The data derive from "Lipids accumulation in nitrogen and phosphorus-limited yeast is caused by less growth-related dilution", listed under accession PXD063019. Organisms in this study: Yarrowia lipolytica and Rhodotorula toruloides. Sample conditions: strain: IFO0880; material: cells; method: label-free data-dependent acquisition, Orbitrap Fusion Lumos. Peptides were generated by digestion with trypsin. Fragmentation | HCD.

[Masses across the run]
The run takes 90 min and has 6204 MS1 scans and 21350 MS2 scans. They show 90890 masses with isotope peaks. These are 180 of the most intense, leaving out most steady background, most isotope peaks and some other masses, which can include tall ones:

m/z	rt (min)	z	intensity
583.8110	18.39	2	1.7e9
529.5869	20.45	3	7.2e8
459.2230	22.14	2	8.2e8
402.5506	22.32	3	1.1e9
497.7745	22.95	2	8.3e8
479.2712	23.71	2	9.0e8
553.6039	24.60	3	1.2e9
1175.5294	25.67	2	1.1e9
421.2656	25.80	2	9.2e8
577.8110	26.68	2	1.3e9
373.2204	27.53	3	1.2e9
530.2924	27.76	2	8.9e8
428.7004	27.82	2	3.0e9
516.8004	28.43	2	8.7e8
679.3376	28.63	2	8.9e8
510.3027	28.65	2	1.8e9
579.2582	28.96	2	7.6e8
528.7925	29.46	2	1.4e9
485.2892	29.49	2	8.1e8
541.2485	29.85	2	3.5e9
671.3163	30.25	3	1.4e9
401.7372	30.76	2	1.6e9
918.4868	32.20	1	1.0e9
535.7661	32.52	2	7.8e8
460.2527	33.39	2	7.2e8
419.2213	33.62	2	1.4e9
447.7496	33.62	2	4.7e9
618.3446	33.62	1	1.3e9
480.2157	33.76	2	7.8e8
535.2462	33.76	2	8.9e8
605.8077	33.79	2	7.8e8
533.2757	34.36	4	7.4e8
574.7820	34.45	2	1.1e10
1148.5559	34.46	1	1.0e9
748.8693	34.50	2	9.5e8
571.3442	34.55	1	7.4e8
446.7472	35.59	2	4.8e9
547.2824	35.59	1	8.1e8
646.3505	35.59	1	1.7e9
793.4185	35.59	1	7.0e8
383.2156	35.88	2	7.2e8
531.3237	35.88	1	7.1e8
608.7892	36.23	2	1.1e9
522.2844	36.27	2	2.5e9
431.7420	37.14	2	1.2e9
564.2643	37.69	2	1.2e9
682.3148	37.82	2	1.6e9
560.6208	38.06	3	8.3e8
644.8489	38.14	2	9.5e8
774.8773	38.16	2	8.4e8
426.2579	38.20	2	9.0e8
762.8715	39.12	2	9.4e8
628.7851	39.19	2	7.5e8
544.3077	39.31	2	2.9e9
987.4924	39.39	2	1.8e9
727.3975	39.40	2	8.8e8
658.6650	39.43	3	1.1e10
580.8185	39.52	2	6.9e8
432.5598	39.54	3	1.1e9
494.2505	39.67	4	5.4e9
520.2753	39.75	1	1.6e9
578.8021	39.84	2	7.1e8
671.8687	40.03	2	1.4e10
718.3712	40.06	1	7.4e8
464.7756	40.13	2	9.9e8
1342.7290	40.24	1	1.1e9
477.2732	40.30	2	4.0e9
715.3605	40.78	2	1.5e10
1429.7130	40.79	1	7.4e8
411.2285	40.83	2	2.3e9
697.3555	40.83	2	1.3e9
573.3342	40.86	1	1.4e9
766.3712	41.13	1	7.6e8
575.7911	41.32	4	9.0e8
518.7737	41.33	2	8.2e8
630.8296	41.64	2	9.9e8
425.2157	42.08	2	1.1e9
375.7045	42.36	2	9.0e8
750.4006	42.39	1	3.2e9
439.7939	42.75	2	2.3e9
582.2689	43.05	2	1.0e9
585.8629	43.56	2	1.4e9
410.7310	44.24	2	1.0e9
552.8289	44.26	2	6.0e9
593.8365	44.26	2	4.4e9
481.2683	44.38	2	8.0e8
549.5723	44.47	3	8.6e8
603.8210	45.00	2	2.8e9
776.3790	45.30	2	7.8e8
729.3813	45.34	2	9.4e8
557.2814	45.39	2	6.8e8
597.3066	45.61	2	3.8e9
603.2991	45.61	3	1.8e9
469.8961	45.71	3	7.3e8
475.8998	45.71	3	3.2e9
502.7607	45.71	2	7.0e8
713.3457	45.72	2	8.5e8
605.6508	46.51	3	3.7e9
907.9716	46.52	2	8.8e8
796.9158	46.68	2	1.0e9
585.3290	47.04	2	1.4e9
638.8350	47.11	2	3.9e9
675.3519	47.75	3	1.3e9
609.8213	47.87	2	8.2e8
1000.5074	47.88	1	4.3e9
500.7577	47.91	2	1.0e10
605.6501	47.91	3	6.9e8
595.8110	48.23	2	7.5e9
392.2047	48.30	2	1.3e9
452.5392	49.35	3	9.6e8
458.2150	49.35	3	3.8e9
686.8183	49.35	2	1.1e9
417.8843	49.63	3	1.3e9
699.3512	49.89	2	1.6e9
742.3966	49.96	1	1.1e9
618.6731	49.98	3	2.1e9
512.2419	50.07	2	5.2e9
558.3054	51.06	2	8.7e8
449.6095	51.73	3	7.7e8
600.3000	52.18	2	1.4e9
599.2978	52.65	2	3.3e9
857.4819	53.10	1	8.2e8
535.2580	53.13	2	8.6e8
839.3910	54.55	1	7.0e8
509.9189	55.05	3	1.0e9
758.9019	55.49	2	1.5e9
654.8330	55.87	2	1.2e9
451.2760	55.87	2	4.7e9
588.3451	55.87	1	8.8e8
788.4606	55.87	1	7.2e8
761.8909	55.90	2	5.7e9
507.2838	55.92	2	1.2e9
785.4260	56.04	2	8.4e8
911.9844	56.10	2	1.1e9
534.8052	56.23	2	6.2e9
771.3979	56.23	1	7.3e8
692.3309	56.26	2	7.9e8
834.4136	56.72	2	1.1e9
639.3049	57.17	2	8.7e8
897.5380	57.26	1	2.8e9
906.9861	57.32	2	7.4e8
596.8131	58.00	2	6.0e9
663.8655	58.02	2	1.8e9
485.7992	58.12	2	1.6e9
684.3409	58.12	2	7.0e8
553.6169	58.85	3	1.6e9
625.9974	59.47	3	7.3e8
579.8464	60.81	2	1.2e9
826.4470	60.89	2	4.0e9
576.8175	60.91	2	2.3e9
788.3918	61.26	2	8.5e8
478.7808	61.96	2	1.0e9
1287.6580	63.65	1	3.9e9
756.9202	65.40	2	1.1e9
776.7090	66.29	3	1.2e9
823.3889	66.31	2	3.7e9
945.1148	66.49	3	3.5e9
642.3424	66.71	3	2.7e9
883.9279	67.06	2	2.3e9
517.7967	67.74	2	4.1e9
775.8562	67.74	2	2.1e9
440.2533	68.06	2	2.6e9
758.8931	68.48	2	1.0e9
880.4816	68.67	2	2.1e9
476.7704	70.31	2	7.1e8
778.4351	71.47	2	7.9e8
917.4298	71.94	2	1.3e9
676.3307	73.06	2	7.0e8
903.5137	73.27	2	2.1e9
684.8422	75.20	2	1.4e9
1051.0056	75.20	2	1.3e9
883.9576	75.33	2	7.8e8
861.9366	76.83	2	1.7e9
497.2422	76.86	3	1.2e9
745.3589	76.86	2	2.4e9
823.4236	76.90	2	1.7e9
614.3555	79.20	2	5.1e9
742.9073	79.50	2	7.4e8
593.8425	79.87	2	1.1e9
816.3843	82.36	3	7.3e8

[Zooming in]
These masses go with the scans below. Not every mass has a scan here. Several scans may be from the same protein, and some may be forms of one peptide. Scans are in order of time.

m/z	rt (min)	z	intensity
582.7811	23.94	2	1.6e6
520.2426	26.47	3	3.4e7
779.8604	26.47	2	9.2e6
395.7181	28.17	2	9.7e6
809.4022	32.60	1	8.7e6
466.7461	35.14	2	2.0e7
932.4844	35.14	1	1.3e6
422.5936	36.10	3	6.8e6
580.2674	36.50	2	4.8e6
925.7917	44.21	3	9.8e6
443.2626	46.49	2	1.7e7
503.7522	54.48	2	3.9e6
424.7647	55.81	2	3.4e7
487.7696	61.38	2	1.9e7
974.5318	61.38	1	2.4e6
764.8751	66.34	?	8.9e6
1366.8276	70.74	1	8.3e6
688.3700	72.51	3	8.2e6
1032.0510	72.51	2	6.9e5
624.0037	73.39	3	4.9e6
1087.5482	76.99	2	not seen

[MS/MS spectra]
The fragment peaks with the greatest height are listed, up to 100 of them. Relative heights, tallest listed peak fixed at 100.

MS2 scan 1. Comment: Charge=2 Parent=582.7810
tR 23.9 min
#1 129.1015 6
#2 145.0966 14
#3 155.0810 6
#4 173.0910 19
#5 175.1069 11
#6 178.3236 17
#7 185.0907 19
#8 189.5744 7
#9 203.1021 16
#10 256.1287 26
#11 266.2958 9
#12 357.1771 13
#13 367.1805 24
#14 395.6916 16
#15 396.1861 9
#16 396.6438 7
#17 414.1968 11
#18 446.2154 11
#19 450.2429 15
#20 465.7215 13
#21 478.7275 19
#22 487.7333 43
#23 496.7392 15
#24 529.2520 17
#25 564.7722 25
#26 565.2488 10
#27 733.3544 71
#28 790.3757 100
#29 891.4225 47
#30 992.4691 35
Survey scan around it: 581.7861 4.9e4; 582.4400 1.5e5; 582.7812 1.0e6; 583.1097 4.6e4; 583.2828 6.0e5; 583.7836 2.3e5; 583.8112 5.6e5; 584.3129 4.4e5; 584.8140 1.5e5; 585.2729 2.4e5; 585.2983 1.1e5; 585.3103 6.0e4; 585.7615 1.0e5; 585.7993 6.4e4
Best match: ATTTGPADAMTK
Probability: 98%
Runners-up: none found
Source protein: Putative kinesin K39 (FGENESH: predicted gene_13.207, A0A0K3CTF8)
Ions assigned: 129.10 = y1-H2O, 145.10 = a2, 155.08 = b2-H2O, 173.09 = b2, 175.11 = internal TT-CO, 185.09 = internal TT-H2O, 203.10 = internal TT, 256.13 = b3-H2O, 357.18 = b4-H2O, 367.18 = y7^2+, 395.69 = y8^2+, 414.20 = b5-H2O, 446.22 = y9^2+, 487.73 = y10-H2O^2+, 496.74 = y10^2+, 733.35 = y7, 790.38 = y8, 891.42 = y9, 992.47 = y10

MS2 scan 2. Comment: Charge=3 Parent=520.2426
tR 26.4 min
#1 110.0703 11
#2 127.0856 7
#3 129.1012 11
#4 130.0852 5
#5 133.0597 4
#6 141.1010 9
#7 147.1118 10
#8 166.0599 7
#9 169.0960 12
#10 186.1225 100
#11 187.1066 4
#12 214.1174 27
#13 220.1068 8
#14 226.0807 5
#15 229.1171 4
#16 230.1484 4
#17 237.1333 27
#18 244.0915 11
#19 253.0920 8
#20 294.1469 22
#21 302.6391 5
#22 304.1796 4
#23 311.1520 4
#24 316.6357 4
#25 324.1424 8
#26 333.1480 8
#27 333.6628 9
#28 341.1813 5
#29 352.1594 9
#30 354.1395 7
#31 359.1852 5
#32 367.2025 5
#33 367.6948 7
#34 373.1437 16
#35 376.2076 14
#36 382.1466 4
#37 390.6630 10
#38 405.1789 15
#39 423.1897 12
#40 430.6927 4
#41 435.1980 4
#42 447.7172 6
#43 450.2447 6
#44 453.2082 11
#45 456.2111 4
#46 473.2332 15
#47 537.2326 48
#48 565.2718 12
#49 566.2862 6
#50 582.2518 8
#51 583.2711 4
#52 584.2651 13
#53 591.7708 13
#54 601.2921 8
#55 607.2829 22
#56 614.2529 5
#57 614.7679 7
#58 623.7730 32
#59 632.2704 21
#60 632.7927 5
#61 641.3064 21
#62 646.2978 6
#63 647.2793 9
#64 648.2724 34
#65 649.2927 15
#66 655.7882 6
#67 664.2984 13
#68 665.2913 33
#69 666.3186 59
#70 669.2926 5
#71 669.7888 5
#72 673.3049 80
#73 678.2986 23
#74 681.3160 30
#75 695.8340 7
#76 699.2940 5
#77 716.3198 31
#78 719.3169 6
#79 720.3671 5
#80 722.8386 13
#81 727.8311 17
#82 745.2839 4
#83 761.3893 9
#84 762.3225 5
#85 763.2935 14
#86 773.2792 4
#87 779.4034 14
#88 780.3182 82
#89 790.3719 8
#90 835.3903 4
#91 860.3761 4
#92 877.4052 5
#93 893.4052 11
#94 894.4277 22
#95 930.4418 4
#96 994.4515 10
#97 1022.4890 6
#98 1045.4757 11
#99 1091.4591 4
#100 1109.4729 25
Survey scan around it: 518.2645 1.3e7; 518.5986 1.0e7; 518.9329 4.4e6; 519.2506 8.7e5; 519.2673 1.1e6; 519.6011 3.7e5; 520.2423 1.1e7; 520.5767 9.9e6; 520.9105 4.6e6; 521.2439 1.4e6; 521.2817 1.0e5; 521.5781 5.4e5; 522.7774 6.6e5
Best match: NVVHDTLDQNEM[Oxidation]K
Probability: 99%
Runners-up: none found
Source protein: Succinate dehydrogenase [ubiquinone] flavoprotein subunit, mitochondrial (AAT19DRAFT_16281, A0A2T0A2W7)
Ions assigned: 110.07 = Imm-H, 129.10 = y1-H2O, 130.09 = y1-NH3, 147.11 = y1, 186.12 = a2, 214.12 = b2, 229.12 = internal LD, 230.15 = y2-CH4SO, 237.13 = internal VH, 244.09 = internal DQ, 253.09 = internal HD, 294.15 = y2, 324.14 = y5-H2O^2+, 333.15 = y5^2+, 333.66 = b6^2+, 352.16 = internal VHD, 354.14 = internal HDT, 382.15 = y6-NH3^2+, 390.66 = y6^2+, 405.18 = y3-H2O, 423.19 = y3, 447.72 = b8^2+, 450.24 = b4, 453.21 = internal VHDT, 473.23 = y4-CH4SO, 537.23 = y4, 565.27 = b5, 591.77 = y10-CH4SO^2+, 601.29 = y5-CH4SO, 614.77 = y10-H2O^2+, 623.77 = y10^2+, 641.31 = y11-CH4SO^2+, 647.28 = y5-H2O, 649.29 = b6-NH3, 664.30 = y11-H2O^2+, 665.29 = y5, 666.32 = b6, 673.30 = y11^2+, 716.32 = y6-CH4SO, 722.84 = y12^2+, 761.39 = b7-H2O, 763.29 = y6-NH3, 779.40 = b7, 780.32 = y6, 877.41 = b8-NH3, 893.41 = y7, 894.43 = b8, 994.45 = y8, 1022.49 = b9, 1045.48 = y9-CH4SO, 1091.46 = y9-H2O, 1109.47 = y9

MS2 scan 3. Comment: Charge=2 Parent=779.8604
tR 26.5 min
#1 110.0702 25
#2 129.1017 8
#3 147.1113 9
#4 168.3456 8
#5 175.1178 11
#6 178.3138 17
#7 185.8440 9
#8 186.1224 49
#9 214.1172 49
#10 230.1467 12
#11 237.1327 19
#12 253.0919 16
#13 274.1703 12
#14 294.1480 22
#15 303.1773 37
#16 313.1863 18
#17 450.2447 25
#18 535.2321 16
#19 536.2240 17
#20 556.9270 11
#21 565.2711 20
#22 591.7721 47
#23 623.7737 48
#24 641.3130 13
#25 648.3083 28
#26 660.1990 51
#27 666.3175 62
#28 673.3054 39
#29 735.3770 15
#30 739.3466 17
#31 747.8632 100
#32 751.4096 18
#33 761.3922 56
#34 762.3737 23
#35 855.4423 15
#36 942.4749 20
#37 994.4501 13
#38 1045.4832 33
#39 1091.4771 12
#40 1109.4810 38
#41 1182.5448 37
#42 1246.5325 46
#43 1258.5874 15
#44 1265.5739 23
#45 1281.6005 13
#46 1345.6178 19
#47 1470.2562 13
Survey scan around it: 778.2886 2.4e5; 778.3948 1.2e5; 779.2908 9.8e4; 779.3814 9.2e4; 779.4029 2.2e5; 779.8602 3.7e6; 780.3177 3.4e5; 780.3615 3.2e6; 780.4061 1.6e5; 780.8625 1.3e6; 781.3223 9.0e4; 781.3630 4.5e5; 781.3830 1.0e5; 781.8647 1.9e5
Same neutral mass as scan 2, at another charge and at about the same time. The peaks in common include that scan's b5, b6, y1, y2, y8, y9, y10^2+ and y11^2+.
Best match: NVVHDTLDQNEM[Oxidation]K
Probability: 99%
Runners-up: none found
Source protein: Succinate dehydrogenase [ubiquinone] flavoprotein subunit, mitochondrial (AAT19DRAFT_16281, A0A2T0A2W7)
Ions assigned: 110.07 = Imm-H, 129.10 = y1-H2O, 147.11 = y1, 186.12 = a2, 214.12 = b2, 237.13 = internal VH, 253.09 = internal HD, 294.15 = y2, 313.19 = b3, 450.24 = b4, 565.27 = b5, 591.77 = y10-CH4SO^2+, 623.77 = y10^2+, 648.31 = b6-H2O, 666.32 = b6, 673.31 = y11^2+, 747.86 = prec-CH4SO^2+, 761.39 = b7-H2O, 762.37 = b7-NH3, 994.45 = y8, 1045.48 = y9-CH4SO, 1109.48 = y9, 1246.53 = y10, 1265.57 = b11, 1281.60 = y11-CH4SO

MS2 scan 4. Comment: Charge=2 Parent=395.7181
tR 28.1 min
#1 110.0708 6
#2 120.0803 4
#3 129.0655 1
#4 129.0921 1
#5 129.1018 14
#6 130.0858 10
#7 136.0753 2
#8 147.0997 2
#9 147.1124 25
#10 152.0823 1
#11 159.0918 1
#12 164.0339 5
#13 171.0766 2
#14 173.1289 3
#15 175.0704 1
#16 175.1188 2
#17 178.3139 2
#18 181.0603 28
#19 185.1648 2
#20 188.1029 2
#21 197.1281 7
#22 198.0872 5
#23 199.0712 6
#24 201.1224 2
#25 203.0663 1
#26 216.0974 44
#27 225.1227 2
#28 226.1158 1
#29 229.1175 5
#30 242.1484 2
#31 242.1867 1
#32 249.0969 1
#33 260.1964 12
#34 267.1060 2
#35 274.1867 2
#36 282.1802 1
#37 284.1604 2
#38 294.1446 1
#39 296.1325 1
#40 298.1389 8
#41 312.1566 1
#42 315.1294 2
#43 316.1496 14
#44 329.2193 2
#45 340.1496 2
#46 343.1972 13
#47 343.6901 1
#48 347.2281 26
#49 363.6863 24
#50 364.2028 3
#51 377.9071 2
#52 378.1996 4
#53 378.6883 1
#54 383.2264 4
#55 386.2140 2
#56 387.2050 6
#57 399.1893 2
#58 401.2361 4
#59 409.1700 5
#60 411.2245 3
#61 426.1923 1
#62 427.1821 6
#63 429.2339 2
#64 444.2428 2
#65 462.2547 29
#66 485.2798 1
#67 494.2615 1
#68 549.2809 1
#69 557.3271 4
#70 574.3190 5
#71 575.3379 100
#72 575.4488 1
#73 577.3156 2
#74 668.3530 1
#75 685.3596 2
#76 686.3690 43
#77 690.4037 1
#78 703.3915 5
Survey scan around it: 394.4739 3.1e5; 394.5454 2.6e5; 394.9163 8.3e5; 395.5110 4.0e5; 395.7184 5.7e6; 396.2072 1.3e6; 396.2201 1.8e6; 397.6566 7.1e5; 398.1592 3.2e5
Best match: SQLDSLK
Probability: 99%
Runners-up: none found
Source protein: Spindle assembly checkpoint component MAD1 (FGENESH: predicted gene_3.412, A0A0K3CC21)
Ions assigned: 129.10 = y1-H2O, 130.09 = y1-NH3, 147.11 = y1, 173.13 = internal SL-CO, 175.07 = internal DS-CO, 188.10 = a2, 198.09 = b2-H2O, 199.07 = b2-NH3, 201.12 = internal SL, 203.07 = internal DS, 216.10 = b2, 229.12 = internal LD, 242.15 = internal QL, 242.19 = y2-H2O, 260.20 = y2, 298.14 = internal LDS-H2O, 312.16 = b3-NH3, 316.15 = internal LDS, 329.22 = y3-H2O, 343.20 = y6-H2O^2+, 343.69 = y6-NH3^2+, 347.23 = y3, 387.21 = prec-NH3^2+, 427.18 = b4-NH3, 429.23 = internal LDSL, 444.24 = y4-H2O, 462.25 = y4, 557.33 = y5-H2O, 575.34 = y5, 686.37 = y6-NH3, 703.39 = y6

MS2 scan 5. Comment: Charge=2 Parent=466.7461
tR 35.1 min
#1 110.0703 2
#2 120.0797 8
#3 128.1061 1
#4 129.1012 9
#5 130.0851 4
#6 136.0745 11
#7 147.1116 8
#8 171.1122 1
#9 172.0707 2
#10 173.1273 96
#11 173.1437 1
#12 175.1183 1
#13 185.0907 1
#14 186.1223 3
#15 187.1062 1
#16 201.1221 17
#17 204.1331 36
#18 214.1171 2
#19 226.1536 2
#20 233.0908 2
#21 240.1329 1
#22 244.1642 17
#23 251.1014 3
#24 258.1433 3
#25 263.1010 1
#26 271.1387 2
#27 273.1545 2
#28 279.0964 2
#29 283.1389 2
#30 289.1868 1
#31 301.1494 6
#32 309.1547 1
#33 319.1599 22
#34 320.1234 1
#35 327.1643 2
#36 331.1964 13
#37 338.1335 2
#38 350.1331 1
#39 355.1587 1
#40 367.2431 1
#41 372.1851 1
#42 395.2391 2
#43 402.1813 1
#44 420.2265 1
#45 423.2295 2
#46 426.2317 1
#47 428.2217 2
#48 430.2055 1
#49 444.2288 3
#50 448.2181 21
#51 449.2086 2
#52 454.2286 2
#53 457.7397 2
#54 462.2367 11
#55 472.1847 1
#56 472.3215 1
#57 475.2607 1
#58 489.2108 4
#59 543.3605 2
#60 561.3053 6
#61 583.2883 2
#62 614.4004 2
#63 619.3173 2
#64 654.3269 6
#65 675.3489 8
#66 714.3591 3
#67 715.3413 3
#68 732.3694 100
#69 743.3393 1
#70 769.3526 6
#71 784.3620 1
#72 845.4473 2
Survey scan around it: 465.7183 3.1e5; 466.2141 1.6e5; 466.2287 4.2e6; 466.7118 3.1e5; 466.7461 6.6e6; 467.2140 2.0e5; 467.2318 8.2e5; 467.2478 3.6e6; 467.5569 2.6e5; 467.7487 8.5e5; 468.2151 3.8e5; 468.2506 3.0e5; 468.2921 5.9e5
Best match: SLGNVMSPK
Probability: 99%
Runners-up: none found
Source protein: isoleucine--tRNA ligase (FGENESH: predicted gene_7.413, A0A0K3CHQ3)
Ions assigned: 129.10 = y1-H2O, 130.09 = y1-NH3, 147.11 = y1, 171.11 = internal LG, 172.07 = internal GN, 173.13 = a2, 185.09 = internal SP, 186.12 = internal NV-CO, 201.12 = b2, 214.12 = internal NV, 226.15 = y2-H2O, 240.13 = b3-H2O, 244.16 = y2, 258.14 = b3, 271.14 = internal GNV, 331.20 = y3, 355.16 = b4-NH3, 372.19 = b4, 402.18 = internal GNVM, 423.23 = y8^2+, 444.23 = y4-H2O, 454.23 = b5-NH3, 457.74 = prec-H2O^2+, 462.24 = y4, 561.31 = y5, 675.35 = y6, 714.36 = y7-H2O, 715.34 = y7-NH3, 732.37 = y7, 769.35 = b8-NH3, 845.45 = y8

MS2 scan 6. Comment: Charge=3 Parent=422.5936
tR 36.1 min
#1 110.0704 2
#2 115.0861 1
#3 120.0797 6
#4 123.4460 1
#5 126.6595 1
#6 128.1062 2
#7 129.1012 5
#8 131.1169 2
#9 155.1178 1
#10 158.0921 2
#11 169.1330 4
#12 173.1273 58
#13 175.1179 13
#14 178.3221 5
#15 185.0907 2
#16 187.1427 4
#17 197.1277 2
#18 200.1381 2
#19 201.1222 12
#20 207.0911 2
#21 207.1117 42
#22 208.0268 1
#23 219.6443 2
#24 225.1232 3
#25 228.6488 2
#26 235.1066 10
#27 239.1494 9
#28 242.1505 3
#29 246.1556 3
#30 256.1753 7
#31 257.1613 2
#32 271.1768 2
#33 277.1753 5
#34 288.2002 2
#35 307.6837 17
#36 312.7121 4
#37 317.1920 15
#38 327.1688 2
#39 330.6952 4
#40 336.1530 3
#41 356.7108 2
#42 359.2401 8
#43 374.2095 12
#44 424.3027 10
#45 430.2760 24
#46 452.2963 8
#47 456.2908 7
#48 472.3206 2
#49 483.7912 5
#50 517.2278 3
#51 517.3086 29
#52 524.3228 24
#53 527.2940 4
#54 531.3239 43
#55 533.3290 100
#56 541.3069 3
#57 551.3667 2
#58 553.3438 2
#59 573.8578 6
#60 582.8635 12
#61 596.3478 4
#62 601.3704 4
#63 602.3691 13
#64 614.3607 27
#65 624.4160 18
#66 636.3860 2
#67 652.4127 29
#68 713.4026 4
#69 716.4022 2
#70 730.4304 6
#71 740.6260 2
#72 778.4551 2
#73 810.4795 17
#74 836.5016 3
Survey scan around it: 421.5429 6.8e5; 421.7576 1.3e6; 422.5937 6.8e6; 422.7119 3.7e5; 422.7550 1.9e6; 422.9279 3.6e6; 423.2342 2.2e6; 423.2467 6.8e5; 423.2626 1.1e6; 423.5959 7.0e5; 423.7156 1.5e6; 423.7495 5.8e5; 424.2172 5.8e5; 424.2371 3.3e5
Best match: TVVRPVPSAAIR
Probability: 99%
Runners-up: none found
Source protein: BY PROTMAP: gi|342320440|gb|EGU12380.1| Proteophosphoglycan ppg4 [Rhodotorula glutinis ATCC 204091] (FGENESH: predicted gene_7.350, A0A0K3CEF7)
Ions assigned: 158.09 = y1-NH3, 169.13 = internal PV-CO, 173.13 = a2, 175.12 = y1, 185.09 = internal PS, 197.13 = internal PV, 201.12 = b2, 219.64 = b4-H2O^2+, 228.65 = b4^2+, 256.18 = internal VR, 271.18 = y2-NH3, 277.18 = b5^2+, 288.20 = y2, 307.68 = y6^2+, 359.24 = y3, 430.28 = y4, 452.30 = internal VVRP, 456.29 = b4, 483.79 = y9^2+, 517.31 = y5, 524.32 = y10-H2O^2+, 533.33 = y10^2+, 553.34 = b5, 573.86 = y11-H2O^2+, 582.86 = y11^2+, 596.35 = y6-H2O, 614.36 = y6, 624.42 = a6, 652.41 = b6, 810.48 = y8, 836.50 = b8

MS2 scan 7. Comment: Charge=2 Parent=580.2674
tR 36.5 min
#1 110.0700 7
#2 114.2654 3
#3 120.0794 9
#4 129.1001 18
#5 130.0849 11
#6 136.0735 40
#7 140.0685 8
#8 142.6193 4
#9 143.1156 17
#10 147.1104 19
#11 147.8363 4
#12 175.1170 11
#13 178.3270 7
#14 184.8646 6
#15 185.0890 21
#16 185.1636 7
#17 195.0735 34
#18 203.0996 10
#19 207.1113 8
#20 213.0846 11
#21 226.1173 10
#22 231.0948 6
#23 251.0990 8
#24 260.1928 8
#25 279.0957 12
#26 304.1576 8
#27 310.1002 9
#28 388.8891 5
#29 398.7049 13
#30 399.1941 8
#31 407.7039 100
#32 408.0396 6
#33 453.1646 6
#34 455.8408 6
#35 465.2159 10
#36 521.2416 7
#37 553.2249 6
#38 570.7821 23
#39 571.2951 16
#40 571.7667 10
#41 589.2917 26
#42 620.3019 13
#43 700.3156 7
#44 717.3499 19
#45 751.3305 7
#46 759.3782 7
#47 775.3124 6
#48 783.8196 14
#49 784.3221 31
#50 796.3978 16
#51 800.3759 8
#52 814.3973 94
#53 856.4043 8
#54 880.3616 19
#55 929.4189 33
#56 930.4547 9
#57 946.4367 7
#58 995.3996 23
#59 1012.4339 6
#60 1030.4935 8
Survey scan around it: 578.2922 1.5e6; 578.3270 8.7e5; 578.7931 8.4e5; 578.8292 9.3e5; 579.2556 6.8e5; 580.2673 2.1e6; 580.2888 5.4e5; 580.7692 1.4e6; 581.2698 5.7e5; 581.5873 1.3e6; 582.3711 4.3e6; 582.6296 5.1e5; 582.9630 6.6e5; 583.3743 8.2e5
Best match: ETDPQC[Nethylmaleimide]TLK
Probability: 99%
Runners-up: none found
Source protein: FGENESH: predicted gene_8.28 protein (FGENESH: predicted gene_8.28, A0A0K3CI63)
Ions assigned: 129.10 = y1-H2O, 130.08 = y1-NH3, 147.11 = y1, 203.10 = a2, 213.08 = b2-H2O, 226.12 = internal PQ, 231.09 = b2, 260.19 = y2, 399.19 = y6-NH3^2+, 407.70 = y6^2+, 465.22 = y7^2+, 589.29 = y4, 700.32 = y5-NH3, 717.35 = y5, 814.40 = y6, 929.42 = y7, 995.40 = b8-H2O

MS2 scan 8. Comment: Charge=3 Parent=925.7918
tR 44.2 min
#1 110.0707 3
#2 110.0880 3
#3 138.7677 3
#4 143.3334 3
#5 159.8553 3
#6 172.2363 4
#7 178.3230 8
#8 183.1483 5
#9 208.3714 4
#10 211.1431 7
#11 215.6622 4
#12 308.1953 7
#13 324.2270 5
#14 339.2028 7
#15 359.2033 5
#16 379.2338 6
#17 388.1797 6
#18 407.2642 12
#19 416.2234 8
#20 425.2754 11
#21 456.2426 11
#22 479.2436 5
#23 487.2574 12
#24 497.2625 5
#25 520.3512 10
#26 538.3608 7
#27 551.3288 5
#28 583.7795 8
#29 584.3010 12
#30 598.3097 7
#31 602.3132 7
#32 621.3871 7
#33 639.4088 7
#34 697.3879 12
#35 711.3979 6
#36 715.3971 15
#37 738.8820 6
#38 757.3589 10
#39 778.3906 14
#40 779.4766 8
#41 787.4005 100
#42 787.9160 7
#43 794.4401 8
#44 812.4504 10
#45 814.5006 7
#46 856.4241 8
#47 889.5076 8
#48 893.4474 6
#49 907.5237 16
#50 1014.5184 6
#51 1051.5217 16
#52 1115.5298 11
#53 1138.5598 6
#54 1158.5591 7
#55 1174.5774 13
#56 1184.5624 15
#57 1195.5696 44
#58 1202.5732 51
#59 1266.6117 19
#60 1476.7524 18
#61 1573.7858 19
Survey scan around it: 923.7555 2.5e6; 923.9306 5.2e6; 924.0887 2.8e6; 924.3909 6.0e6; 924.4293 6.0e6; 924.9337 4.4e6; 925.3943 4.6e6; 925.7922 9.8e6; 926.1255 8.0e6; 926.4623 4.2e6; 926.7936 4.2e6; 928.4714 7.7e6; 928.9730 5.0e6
Best match: RAAQSQDVTGTSPPLAGSGTSYGVAGPSR
Probability: 99%
Runners-up: none found
Source protein: FGENESH: predicted gene_8.28 protein (FGENESH: predicted gene_8.28, A0A0K3CI63)
Ions assigned: 183.15 = internal PL-CO, 211.14 = internal PL, 308.20 = internal PPL, 339.20 = internal PLAG, 359.20 = y3, 379.23 = internal PPLA, 416.22 = y4, 479.24 = b9^2+, 487.26 = y5, 738.88 = y16^2+, 757.36 = b7, 778.39 = y17-H2O^2+, 787.40 = y17^2+, 856.42 = b8, 893.45 = y9, 1051.52 = y11, 1115.53 = b11, 1138.56 = y12, 1174.58 = a12, 1184.56 = b12-H2O, 1195.57 = y13, 1202.57 = b12, 1266.61 = y14, 1476.75 = y16, 1573.79 = y17

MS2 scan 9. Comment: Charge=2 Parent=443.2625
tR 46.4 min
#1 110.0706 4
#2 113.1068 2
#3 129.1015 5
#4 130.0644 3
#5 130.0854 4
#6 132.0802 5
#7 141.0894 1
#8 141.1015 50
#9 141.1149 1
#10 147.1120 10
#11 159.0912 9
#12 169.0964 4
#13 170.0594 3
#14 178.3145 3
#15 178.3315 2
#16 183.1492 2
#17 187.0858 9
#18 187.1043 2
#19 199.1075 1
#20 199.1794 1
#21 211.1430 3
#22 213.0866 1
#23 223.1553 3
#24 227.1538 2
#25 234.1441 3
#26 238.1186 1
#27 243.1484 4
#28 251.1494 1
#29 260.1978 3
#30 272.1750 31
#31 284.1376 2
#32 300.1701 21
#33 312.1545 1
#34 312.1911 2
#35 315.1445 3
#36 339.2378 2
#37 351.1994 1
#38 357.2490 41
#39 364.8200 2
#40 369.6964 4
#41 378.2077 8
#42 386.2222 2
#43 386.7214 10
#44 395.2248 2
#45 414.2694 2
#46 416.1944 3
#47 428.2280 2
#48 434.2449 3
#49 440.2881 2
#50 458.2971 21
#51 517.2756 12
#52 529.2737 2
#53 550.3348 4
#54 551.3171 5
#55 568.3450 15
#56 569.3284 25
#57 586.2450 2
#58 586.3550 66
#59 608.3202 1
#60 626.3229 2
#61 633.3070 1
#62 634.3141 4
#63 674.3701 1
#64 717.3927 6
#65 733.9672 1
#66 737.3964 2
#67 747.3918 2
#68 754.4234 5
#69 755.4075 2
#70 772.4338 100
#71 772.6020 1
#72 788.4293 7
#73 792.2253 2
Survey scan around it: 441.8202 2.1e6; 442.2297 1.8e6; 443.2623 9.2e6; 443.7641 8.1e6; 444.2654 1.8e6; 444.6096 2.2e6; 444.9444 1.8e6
Best match: IWQTPLK
Probability: 99%
Runners-up: none found
Source protein: RHTO0S28e00496g1_1 (RHTO0S_28e00496g, A0A061BHU1)
Ions assigned: 129.10 = y1-H2O, 130.09 = y1-NH3, 147.11 = y1, 159.09 = Imm-W, 183.15 = internal PL-CO, 199.11 = internal TP, 211.14 = internal PL, 260.20 = y2, 272.18 = a2, 300.17 = b2, 312.19 = internal TPL, 315.14 = internal WQ, 339.24 = y3-H2O, 357.25 = y3, 378.21 = y6-NH3^2+, 386.72 = y6^2+, 416.19 = internal WQT, 428.23 = b3, 440.29 = y4-H2O, 458.30 = y4, 529.27 = b4, 568.35 = y5-H2O, 569.33 = y5-NH3, 586.36 = y5, 608.32 = b5-H2O, 626.32 = b5, 754.42 = y6-H2O, 755.41 = y6-NH3, 772.43 = y6

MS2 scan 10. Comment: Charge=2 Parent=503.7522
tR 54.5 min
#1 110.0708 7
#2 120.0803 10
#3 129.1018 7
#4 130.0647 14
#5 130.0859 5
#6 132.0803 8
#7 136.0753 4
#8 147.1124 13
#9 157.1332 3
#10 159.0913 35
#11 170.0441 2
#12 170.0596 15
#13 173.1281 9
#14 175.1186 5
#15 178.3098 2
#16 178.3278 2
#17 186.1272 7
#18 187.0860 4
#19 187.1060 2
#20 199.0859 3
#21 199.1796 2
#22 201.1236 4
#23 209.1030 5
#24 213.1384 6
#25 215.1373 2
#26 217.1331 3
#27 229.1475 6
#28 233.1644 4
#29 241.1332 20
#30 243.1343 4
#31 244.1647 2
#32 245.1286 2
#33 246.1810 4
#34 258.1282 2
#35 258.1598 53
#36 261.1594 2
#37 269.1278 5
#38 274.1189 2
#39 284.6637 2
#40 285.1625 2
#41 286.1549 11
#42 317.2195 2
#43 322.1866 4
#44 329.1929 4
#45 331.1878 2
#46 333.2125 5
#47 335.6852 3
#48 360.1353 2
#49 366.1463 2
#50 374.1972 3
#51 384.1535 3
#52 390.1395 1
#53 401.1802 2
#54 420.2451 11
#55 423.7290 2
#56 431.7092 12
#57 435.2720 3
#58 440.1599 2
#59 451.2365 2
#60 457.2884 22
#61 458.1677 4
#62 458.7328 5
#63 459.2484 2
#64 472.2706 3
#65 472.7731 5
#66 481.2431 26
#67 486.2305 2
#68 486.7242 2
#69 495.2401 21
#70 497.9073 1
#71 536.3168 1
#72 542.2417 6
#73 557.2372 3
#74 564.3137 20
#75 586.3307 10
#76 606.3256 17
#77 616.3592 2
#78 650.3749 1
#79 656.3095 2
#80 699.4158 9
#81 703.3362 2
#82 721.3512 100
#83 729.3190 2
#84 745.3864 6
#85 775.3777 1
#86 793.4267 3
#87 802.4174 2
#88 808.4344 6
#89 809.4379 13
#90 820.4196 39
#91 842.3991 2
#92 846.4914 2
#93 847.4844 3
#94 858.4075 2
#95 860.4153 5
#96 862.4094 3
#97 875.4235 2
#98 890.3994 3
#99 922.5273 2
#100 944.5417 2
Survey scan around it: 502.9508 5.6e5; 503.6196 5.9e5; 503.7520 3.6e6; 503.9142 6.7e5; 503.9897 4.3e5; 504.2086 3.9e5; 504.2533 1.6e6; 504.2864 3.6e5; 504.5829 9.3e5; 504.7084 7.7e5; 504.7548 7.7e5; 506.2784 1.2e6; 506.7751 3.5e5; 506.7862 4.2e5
Best match: WVDWSSVK
Probability: 99%
Runners-up: none found
Source protein: BY PROTMAP: gi|472587260|gb|EMS24759.1| heat shock protein Hsp90 [Rhodosporidium toruloides NP11] gi|647401187|emb|CDR47262.1| RHTO0S14e01200g1_1 [Rhodosporidium toruloides] (FGENESH: predicted gene_2.550, A0A0K3CAF4)
Ions assigned: 129.10 = y1-H2O, 130.09 = y1-NH3, 147.11 = y1, 159.09 = Imm-W, 187.11 = internal SV, 246.18 = y2, 258.16 = a2, 274.12 = internal WS, 286.15 = b2, 333.21 = y3, 401.18 = b3, 420.25 = y4, 495.24 = prec-NH3^2+, 606.33 = y5, 703.34 = y6-H2O, 721.35 = y6, 820.42 = y7
Likely also present: HAILEPFLEPGRK [z=3] - 209.10 = b2, 322.19 = b3, 435.27 = b4, 457.29 = y4, 564.31 = b5, 586.33 = y5, 699.42 = y6, 808.43 = b7

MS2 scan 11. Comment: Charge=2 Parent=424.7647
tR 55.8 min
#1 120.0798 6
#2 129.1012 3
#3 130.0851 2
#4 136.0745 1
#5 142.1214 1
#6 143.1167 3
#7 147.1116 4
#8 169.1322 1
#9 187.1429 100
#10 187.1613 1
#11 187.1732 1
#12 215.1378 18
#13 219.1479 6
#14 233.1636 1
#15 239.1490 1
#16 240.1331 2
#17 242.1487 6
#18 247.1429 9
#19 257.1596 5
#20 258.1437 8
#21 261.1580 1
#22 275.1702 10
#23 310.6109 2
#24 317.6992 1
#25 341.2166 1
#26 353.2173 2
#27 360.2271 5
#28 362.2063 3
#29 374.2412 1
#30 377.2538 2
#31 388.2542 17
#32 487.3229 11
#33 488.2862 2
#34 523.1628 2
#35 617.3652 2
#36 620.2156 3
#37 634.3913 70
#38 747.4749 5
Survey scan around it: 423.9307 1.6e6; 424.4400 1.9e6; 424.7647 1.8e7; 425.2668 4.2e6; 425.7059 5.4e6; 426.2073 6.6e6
Best match: TLFVLQK
Probability: 99%
Runners-up: none found
Source protein: isoleucine--tRNA ligase (FGENESH: predicted gene_7.413, A0A0K3CHQ3)
Ions assigned: 120.08 = Imm-F, 129.10 = y1-H2O, 130.09 = y1-NH3, 147.11 = y1, 187.14 = a2, 215.14 = b2, 219.15 = internal FV-CO, 233.16 = internal LF-CO, 242.15 = internal LQ, 247.14 = internal FV, 257.16 = y2-H2O, 258.14 = y2-NH3, 261.16 = internal LF, 275.17 = y2, 317.70 = y5^2+, 341.22 = internal VLQ, 360.23 = internal LFV, 362.21 = b3, 374.24 = y6^2+, 388.25 = y3, 487.32 = y4, 488.29 = internal FVLQ, 617.37 = y5-NH3, 634.39 = y5, 747.47 = y6

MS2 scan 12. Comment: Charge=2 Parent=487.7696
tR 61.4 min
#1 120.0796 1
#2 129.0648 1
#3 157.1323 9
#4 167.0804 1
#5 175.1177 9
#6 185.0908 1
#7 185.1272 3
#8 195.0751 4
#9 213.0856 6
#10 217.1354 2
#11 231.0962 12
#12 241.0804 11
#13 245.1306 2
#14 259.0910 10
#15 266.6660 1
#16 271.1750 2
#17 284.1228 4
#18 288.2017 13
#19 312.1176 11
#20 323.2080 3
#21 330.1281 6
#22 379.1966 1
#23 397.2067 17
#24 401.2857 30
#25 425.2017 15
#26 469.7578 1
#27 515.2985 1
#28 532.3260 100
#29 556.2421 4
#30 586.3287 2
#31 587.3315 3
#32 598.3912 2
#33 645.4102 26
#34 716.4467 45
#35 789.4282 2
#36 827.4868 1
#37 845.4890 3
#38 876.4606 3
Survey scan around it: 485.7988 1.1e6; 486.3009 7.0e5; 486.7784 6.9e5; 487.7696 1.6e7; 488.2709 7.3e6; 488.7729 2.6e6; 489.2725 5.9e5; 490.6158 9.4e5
Best match: EEAIMLLR
Probability: 99%
Runners-up: none found
Source protein: RHTO0S28e00496g1_1 (RHTO0S_28e00496g, A0A061BHU1)
Ions assigned: 157.13 = internal AI-CO, 175.12 = y1, 185.13 = internal AI, 217.14 = internal IM-CO, 231.10 = a2, 241.08 = b2-H2O, 245.13 = internal IM, 259.09 = b2, 266.67 = y4^2+, 271.18 = y2-NH3, 288.20 = y2, 312.12 = b3-H2O, 323.21 = y5^2+, 330.13 = b3, 401.29 = y3, 425.20 = b4-H2O, 515.30 = y4-NH3, 532.33 = y4, 556.24 = b5-H2O, 645.41 = y5, 716.45 = y6, 845.49 = y7

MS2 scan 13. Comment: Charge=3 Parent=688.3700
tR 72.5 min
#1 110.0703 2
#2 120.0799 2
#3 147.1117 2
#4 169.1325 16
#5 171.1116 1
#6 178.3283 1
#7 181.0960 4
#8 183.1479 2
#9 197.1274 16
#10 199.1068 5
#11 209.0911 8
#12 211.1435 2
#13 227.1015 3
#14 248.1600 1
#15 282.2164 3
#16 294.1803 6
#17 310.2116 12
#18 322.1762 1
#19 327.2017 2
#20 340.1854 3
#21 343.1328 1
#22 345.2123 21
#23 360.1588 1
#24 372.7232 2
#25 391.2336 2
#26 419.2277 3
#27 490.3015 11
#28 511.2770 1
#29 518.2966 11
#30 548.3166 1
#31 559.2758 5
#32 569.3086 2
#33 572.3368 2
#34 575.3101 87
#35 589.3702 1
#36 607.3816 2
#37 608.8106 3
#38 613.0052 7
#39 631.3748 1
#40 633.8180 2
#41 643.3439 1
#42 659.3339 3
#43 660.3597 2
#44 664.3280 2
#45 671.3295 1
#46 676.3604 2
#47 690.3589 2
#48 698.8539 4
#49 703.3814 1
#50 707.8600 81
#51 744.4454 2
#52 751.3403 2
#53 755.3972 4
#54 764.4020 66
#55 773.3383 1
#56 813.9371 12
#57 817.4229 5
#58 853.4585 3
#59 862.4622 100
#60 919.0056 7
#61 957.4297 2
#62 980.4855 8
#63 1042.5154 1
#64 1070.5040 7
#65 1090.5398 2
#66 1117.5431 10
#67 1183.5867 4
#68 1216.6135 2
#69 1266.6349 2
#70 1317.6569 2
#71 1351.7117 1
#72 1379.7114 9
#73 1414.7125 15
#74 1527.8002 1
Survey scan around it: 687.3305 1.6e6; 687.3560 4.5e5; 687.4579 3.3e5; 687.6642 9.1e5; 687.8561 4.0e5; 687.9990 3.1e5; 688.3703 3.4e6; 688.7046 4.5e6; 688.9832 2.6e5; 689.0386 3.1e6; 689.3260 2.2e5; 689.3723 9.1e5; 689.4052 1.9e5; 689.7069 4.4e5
Best match: EPIPVLPTVHYNMGGIPTK
Probability: 99%
Runners-up: none found
Source protein: Succinate dehydrogenase [ubiquinone] flavoprotein subunit, mitochondrial (AAT19DRAFT_16281, A0A2T0A2W7)
Ions assigned: 110.07 = Imm-H, 147.11 = y1, 169.13 = internal PV-CO, 171.11 = internal GI, 183.15 = internal PI-CO, 197.13 = internal PV, 199.11 = a2, 209.09 = b2-H2O, 211.14 = internal PI, 227.10 = b2, 248.16 = y2, 310.21 = internal IPV, 322.18 = b3-H2O, 327.20 = y3-H2O, 340.19 = b3, 345.21 = y3, 419.23 = b4-H2O, 518.30 = b5-H2O, 559.28 = y10^2+, 572.34 = y6, 575.31 = y16^3+, 607.38 = internal PVLPTV, 608.81 = y11^2+, 613.01 = y17^3+, 631.37 = b6-H2O, 659.33 = y12^2+, 698.85 = y13-H2O^2+, 703.38 = y7, 707.86 = y13^2+, 755.40 = y14-H2O^2+, 764.40 = y14^2+, 813.94 = y15^2+, 817.42 = y8, 853.46 = y16-H2O^2+, 862.46 = y16^2+, 919.01 = y17^2+, 980.49 = y9, 1117.54 = y10, 1216.61 = y11, 1317.66 = y12, 1414.71 = y13, 1527.80 = y14

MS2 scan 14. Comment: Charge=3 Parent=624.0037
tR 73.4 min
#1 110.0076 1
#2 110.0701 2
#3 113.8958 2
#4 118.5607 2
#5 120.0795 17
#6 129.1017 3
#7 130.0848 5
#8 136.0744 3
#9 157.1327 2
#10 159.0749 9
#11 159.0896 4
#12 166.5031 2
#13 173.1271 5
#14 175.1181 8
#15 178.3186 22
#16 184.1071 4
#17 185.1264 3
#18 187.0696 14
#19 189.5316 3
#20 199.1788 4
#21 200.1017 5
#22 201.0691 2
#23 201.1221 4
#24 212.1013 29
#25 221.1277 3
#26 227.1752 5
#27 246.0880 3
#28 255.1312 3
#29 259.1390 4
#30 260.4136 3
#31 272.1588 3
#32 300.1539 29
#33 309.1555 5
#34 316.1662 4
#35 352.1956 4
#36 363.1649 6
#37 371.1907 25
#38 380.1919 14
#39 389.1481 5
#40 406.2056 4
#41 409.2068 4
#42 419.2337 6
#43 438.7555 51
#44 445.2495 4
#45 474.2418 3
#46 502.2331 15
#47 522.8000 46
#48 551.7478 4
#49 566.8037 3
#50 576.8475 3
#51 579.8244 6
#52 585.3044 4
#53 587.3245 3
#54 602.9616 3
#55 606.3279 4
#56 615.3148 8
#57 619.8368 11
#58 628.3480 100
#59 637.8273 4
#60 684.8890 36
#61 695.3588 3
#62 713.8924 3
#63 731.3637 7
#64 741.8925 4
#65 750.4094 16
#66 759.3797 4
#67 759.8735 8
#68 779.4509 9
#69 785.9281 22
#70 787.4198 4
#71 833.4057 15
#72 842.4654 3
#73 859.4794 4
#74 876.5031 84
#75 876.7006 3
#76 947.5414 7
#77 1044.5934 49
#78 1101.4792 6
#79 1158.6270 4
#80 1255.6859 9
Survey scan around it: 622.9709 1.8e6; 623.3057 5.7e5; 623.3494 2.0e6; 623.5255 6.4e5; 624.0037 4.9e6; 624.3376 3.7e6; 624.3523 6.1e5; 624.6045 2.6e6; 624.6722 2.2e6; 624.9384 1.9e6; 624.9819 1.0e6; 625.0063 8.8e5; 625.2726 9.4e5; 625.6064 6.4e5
Best match: DALAMLPNPAPPLHVGTR
Probability: 99%
Runners-up: none found
Source protein: FGENESH: predicted gene_8.28 protein (FGENESH: predicted gene_8.28, A0A0K3CI63)
Ions assigned: 110.07 = Imm-H, 157.13 = internal AL-CO, 159.07 = a2, 175.12 = y1, 184.11 = internal PN-CO, 185.13 = internal AL, 187.07 = b2, 212.10 = internal PN, 259.14 = y2-NH3, 272.16 = a3, 300.15 = b3, 309.16 = internal PNP, 316.17 = internal LAM, 371.19 = b4, 380.19 = internal PNPA, 438.76 = y8^2+, 502.23 = b5, 522.80 = y10^2+, 579.82 = y11^2+, 587.32 = a6, 615.31 = b6, 619.84 = y12-NH3^2+, 628.35 = y12^2+, 684.89 = y13^2+, 741.89 = y14-NH3^2+, 750.41 = y14^2+, 779.45 = y7, 785.93 = y15^2+, 842.47 = y16^2+, 859.48 = y8-NH3, 876.50 = y8, 947.54 = y9, 1044.59 = y10, 1158.63 = y11, 1255.69 = y12

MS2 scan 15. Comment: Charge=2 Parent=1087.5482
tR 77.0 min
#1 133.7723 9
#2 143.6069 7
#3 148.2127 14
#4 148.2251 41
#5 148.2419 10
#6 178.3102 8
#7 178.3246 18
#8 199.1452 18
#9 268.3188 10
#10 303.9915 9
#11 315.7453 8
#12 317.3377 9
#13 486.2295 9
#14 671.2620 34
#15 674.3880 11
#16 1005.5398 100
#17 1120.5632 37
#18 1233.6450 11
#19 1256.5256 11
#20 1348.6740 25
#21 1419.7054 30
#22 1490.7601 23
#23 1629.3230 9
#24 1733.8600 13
Best match: VVIEGGEAADLDPAYGTDLLR
Probability: 90%
Runners-up: none found
Source protein: isoleucine--tRNA ligase (FGENESH: predicted gene_7.413, A0A0K3CHQ3)
Ions assigned: 199.15 = b2, 674.39 = y6, 1005.54 = y9, 1120.56 = y10, 1233.65 = y11, 1348.67 = y12, 1419.71 = y13, 1490.76 = y14, 1733.86 = y17

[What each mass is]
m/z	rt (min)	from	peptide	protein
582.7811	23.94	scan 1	ATTTGPADAMTK	Putative kinesin K39 (A0A0K3CTF8)
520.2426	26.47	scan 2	NVVHDTLDQNEM[Oxidation]K	Succinate dehydrogenase [ubiquinone] flavoprotein subunit, mitochondrial (A0A2T0A2W7)
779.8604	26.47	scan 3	NVVHDTLDQNEM[Oxidation]K	Succinate dehydrogenase [ubiquinone] flavoprotein subunit, mitochondrial (A0A2T0A2W7)
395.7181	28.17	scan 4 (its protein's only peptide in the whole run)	SQLDSLK	Spindle assembly checkpoint component MAD1 (A0A0K3CC21) (rests on one peptide)
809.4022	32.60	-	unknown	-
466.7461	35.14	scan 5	SLGNVMSPK	isoleucine--tRNA ligase (A0A0K3CHQ3)
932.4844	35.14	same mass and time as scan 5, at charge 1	SLGNVMSPK	isoleucine--tRNA ligase (A0A0K3CHQ3)
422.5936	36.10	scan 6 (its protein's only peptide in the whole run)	TVVRPVPSAAIR	BY PROTMAP: gi|342320440|gb|EGU12380.1| Proteophosphoglycan ppg4 [Rhodotorula glutinis ATCC 204091] (A0A0K3CEF7) (rests on one peptide)
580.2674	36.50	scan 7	ETDPQC[Nethylmaleimide]TLK	FGENESH: predicted gene_8.28 protein (A0A0K3CI63)
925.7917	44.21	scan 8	RAAQSQDVTGTSPPLAGSGTSYGVAGPSR	FGENESH: predicted gene_8.28 protein (A0A0K3CI63)
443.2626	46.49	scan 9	IWQTPLK	RHTO0S28e00496g1_1 (A0A061BHU1)
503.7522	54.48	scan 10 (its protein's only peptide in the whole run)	WVDWSSVK	BY PROTMAP: gi|472587260|gb|EMS24759.1| heat shock protein Hsp90 [Rhodosporidium toruloides NP11] gi|647401187|emb|CDR47262.1| RHTO0S14e01200g1_1 [Rhodosporidium toruloides] (A0A0K3CAF4) (rests on one peptide)
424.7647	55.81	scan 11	TLFVLQK	isoleucine--tRNA ligase (A0A0K3CHQ3)
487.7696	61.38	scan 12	EEAIMLLR	RHTO0S28e00496g1_1 (A0A061BHU1)
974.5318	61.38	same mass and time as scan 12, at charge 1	EEAIMLLR	RHTO0S28e00496g1_1 (A0A061BHU1)
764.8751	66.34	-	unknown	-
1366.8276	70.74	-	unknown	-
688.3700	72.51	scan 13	EPIPVLPTVHYNMGGIPTK	Succinate dehydrogenase [ubiquinone] flavoprotein subunit, mitochondrial (A0A2T0A2W7)
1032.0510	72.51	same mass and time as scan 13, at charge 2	EPIPVLPTVHYNMGGIPTK	Succinate dehydrogenase [ubiquinone] flavoprotein subunit, mitochondrial (A0A2T0A2W7)
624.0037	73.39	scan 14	DALAMLPNPAPPLHVGTR	FGENESH: predicted gene_8.28 protein (A0A0K3CI63)
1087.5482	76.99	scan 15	VVIEGGEAADLDPAYGTDLLR	isoleucine--tRNA ligase (A0A0K3CHQ3)

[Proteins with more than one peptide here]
- Scans 2, 3 and 13: 2 peptides of Succinate dehydrogenase [ubiquinone] flavoprotein subunit, mitochondrial (AAT19DRAFT_16281, A0A2T0A2W7). These scans cover residues 387-405 and 616-628 of its 717 residues.
- Scans 5, 11 and 15: 3 peptides of isoleucine--tRNA ligase (FGENESH: predicted gene_7.413, A0A0K3CHQ3). These scans cover residues 710-739 and 859-865 of its 1081 residues.
- Scans 7, 8 and 14: 3 peptides of FGENESH: predicted gene_8.28 protein (FGENESH: predicted gene_8.28, A0A0K3CI63). These scans cover residues 166-194, 1736-1753 and 1934-1942 of its 2122 residues.
- Scans 9 and 12: 2 peptides of RHTO0S28e00496g1_1 (RHTO0S_28e00496g, A0A061BHU1). These scans cover residues 109-115 and 180-187 of its 252 residues.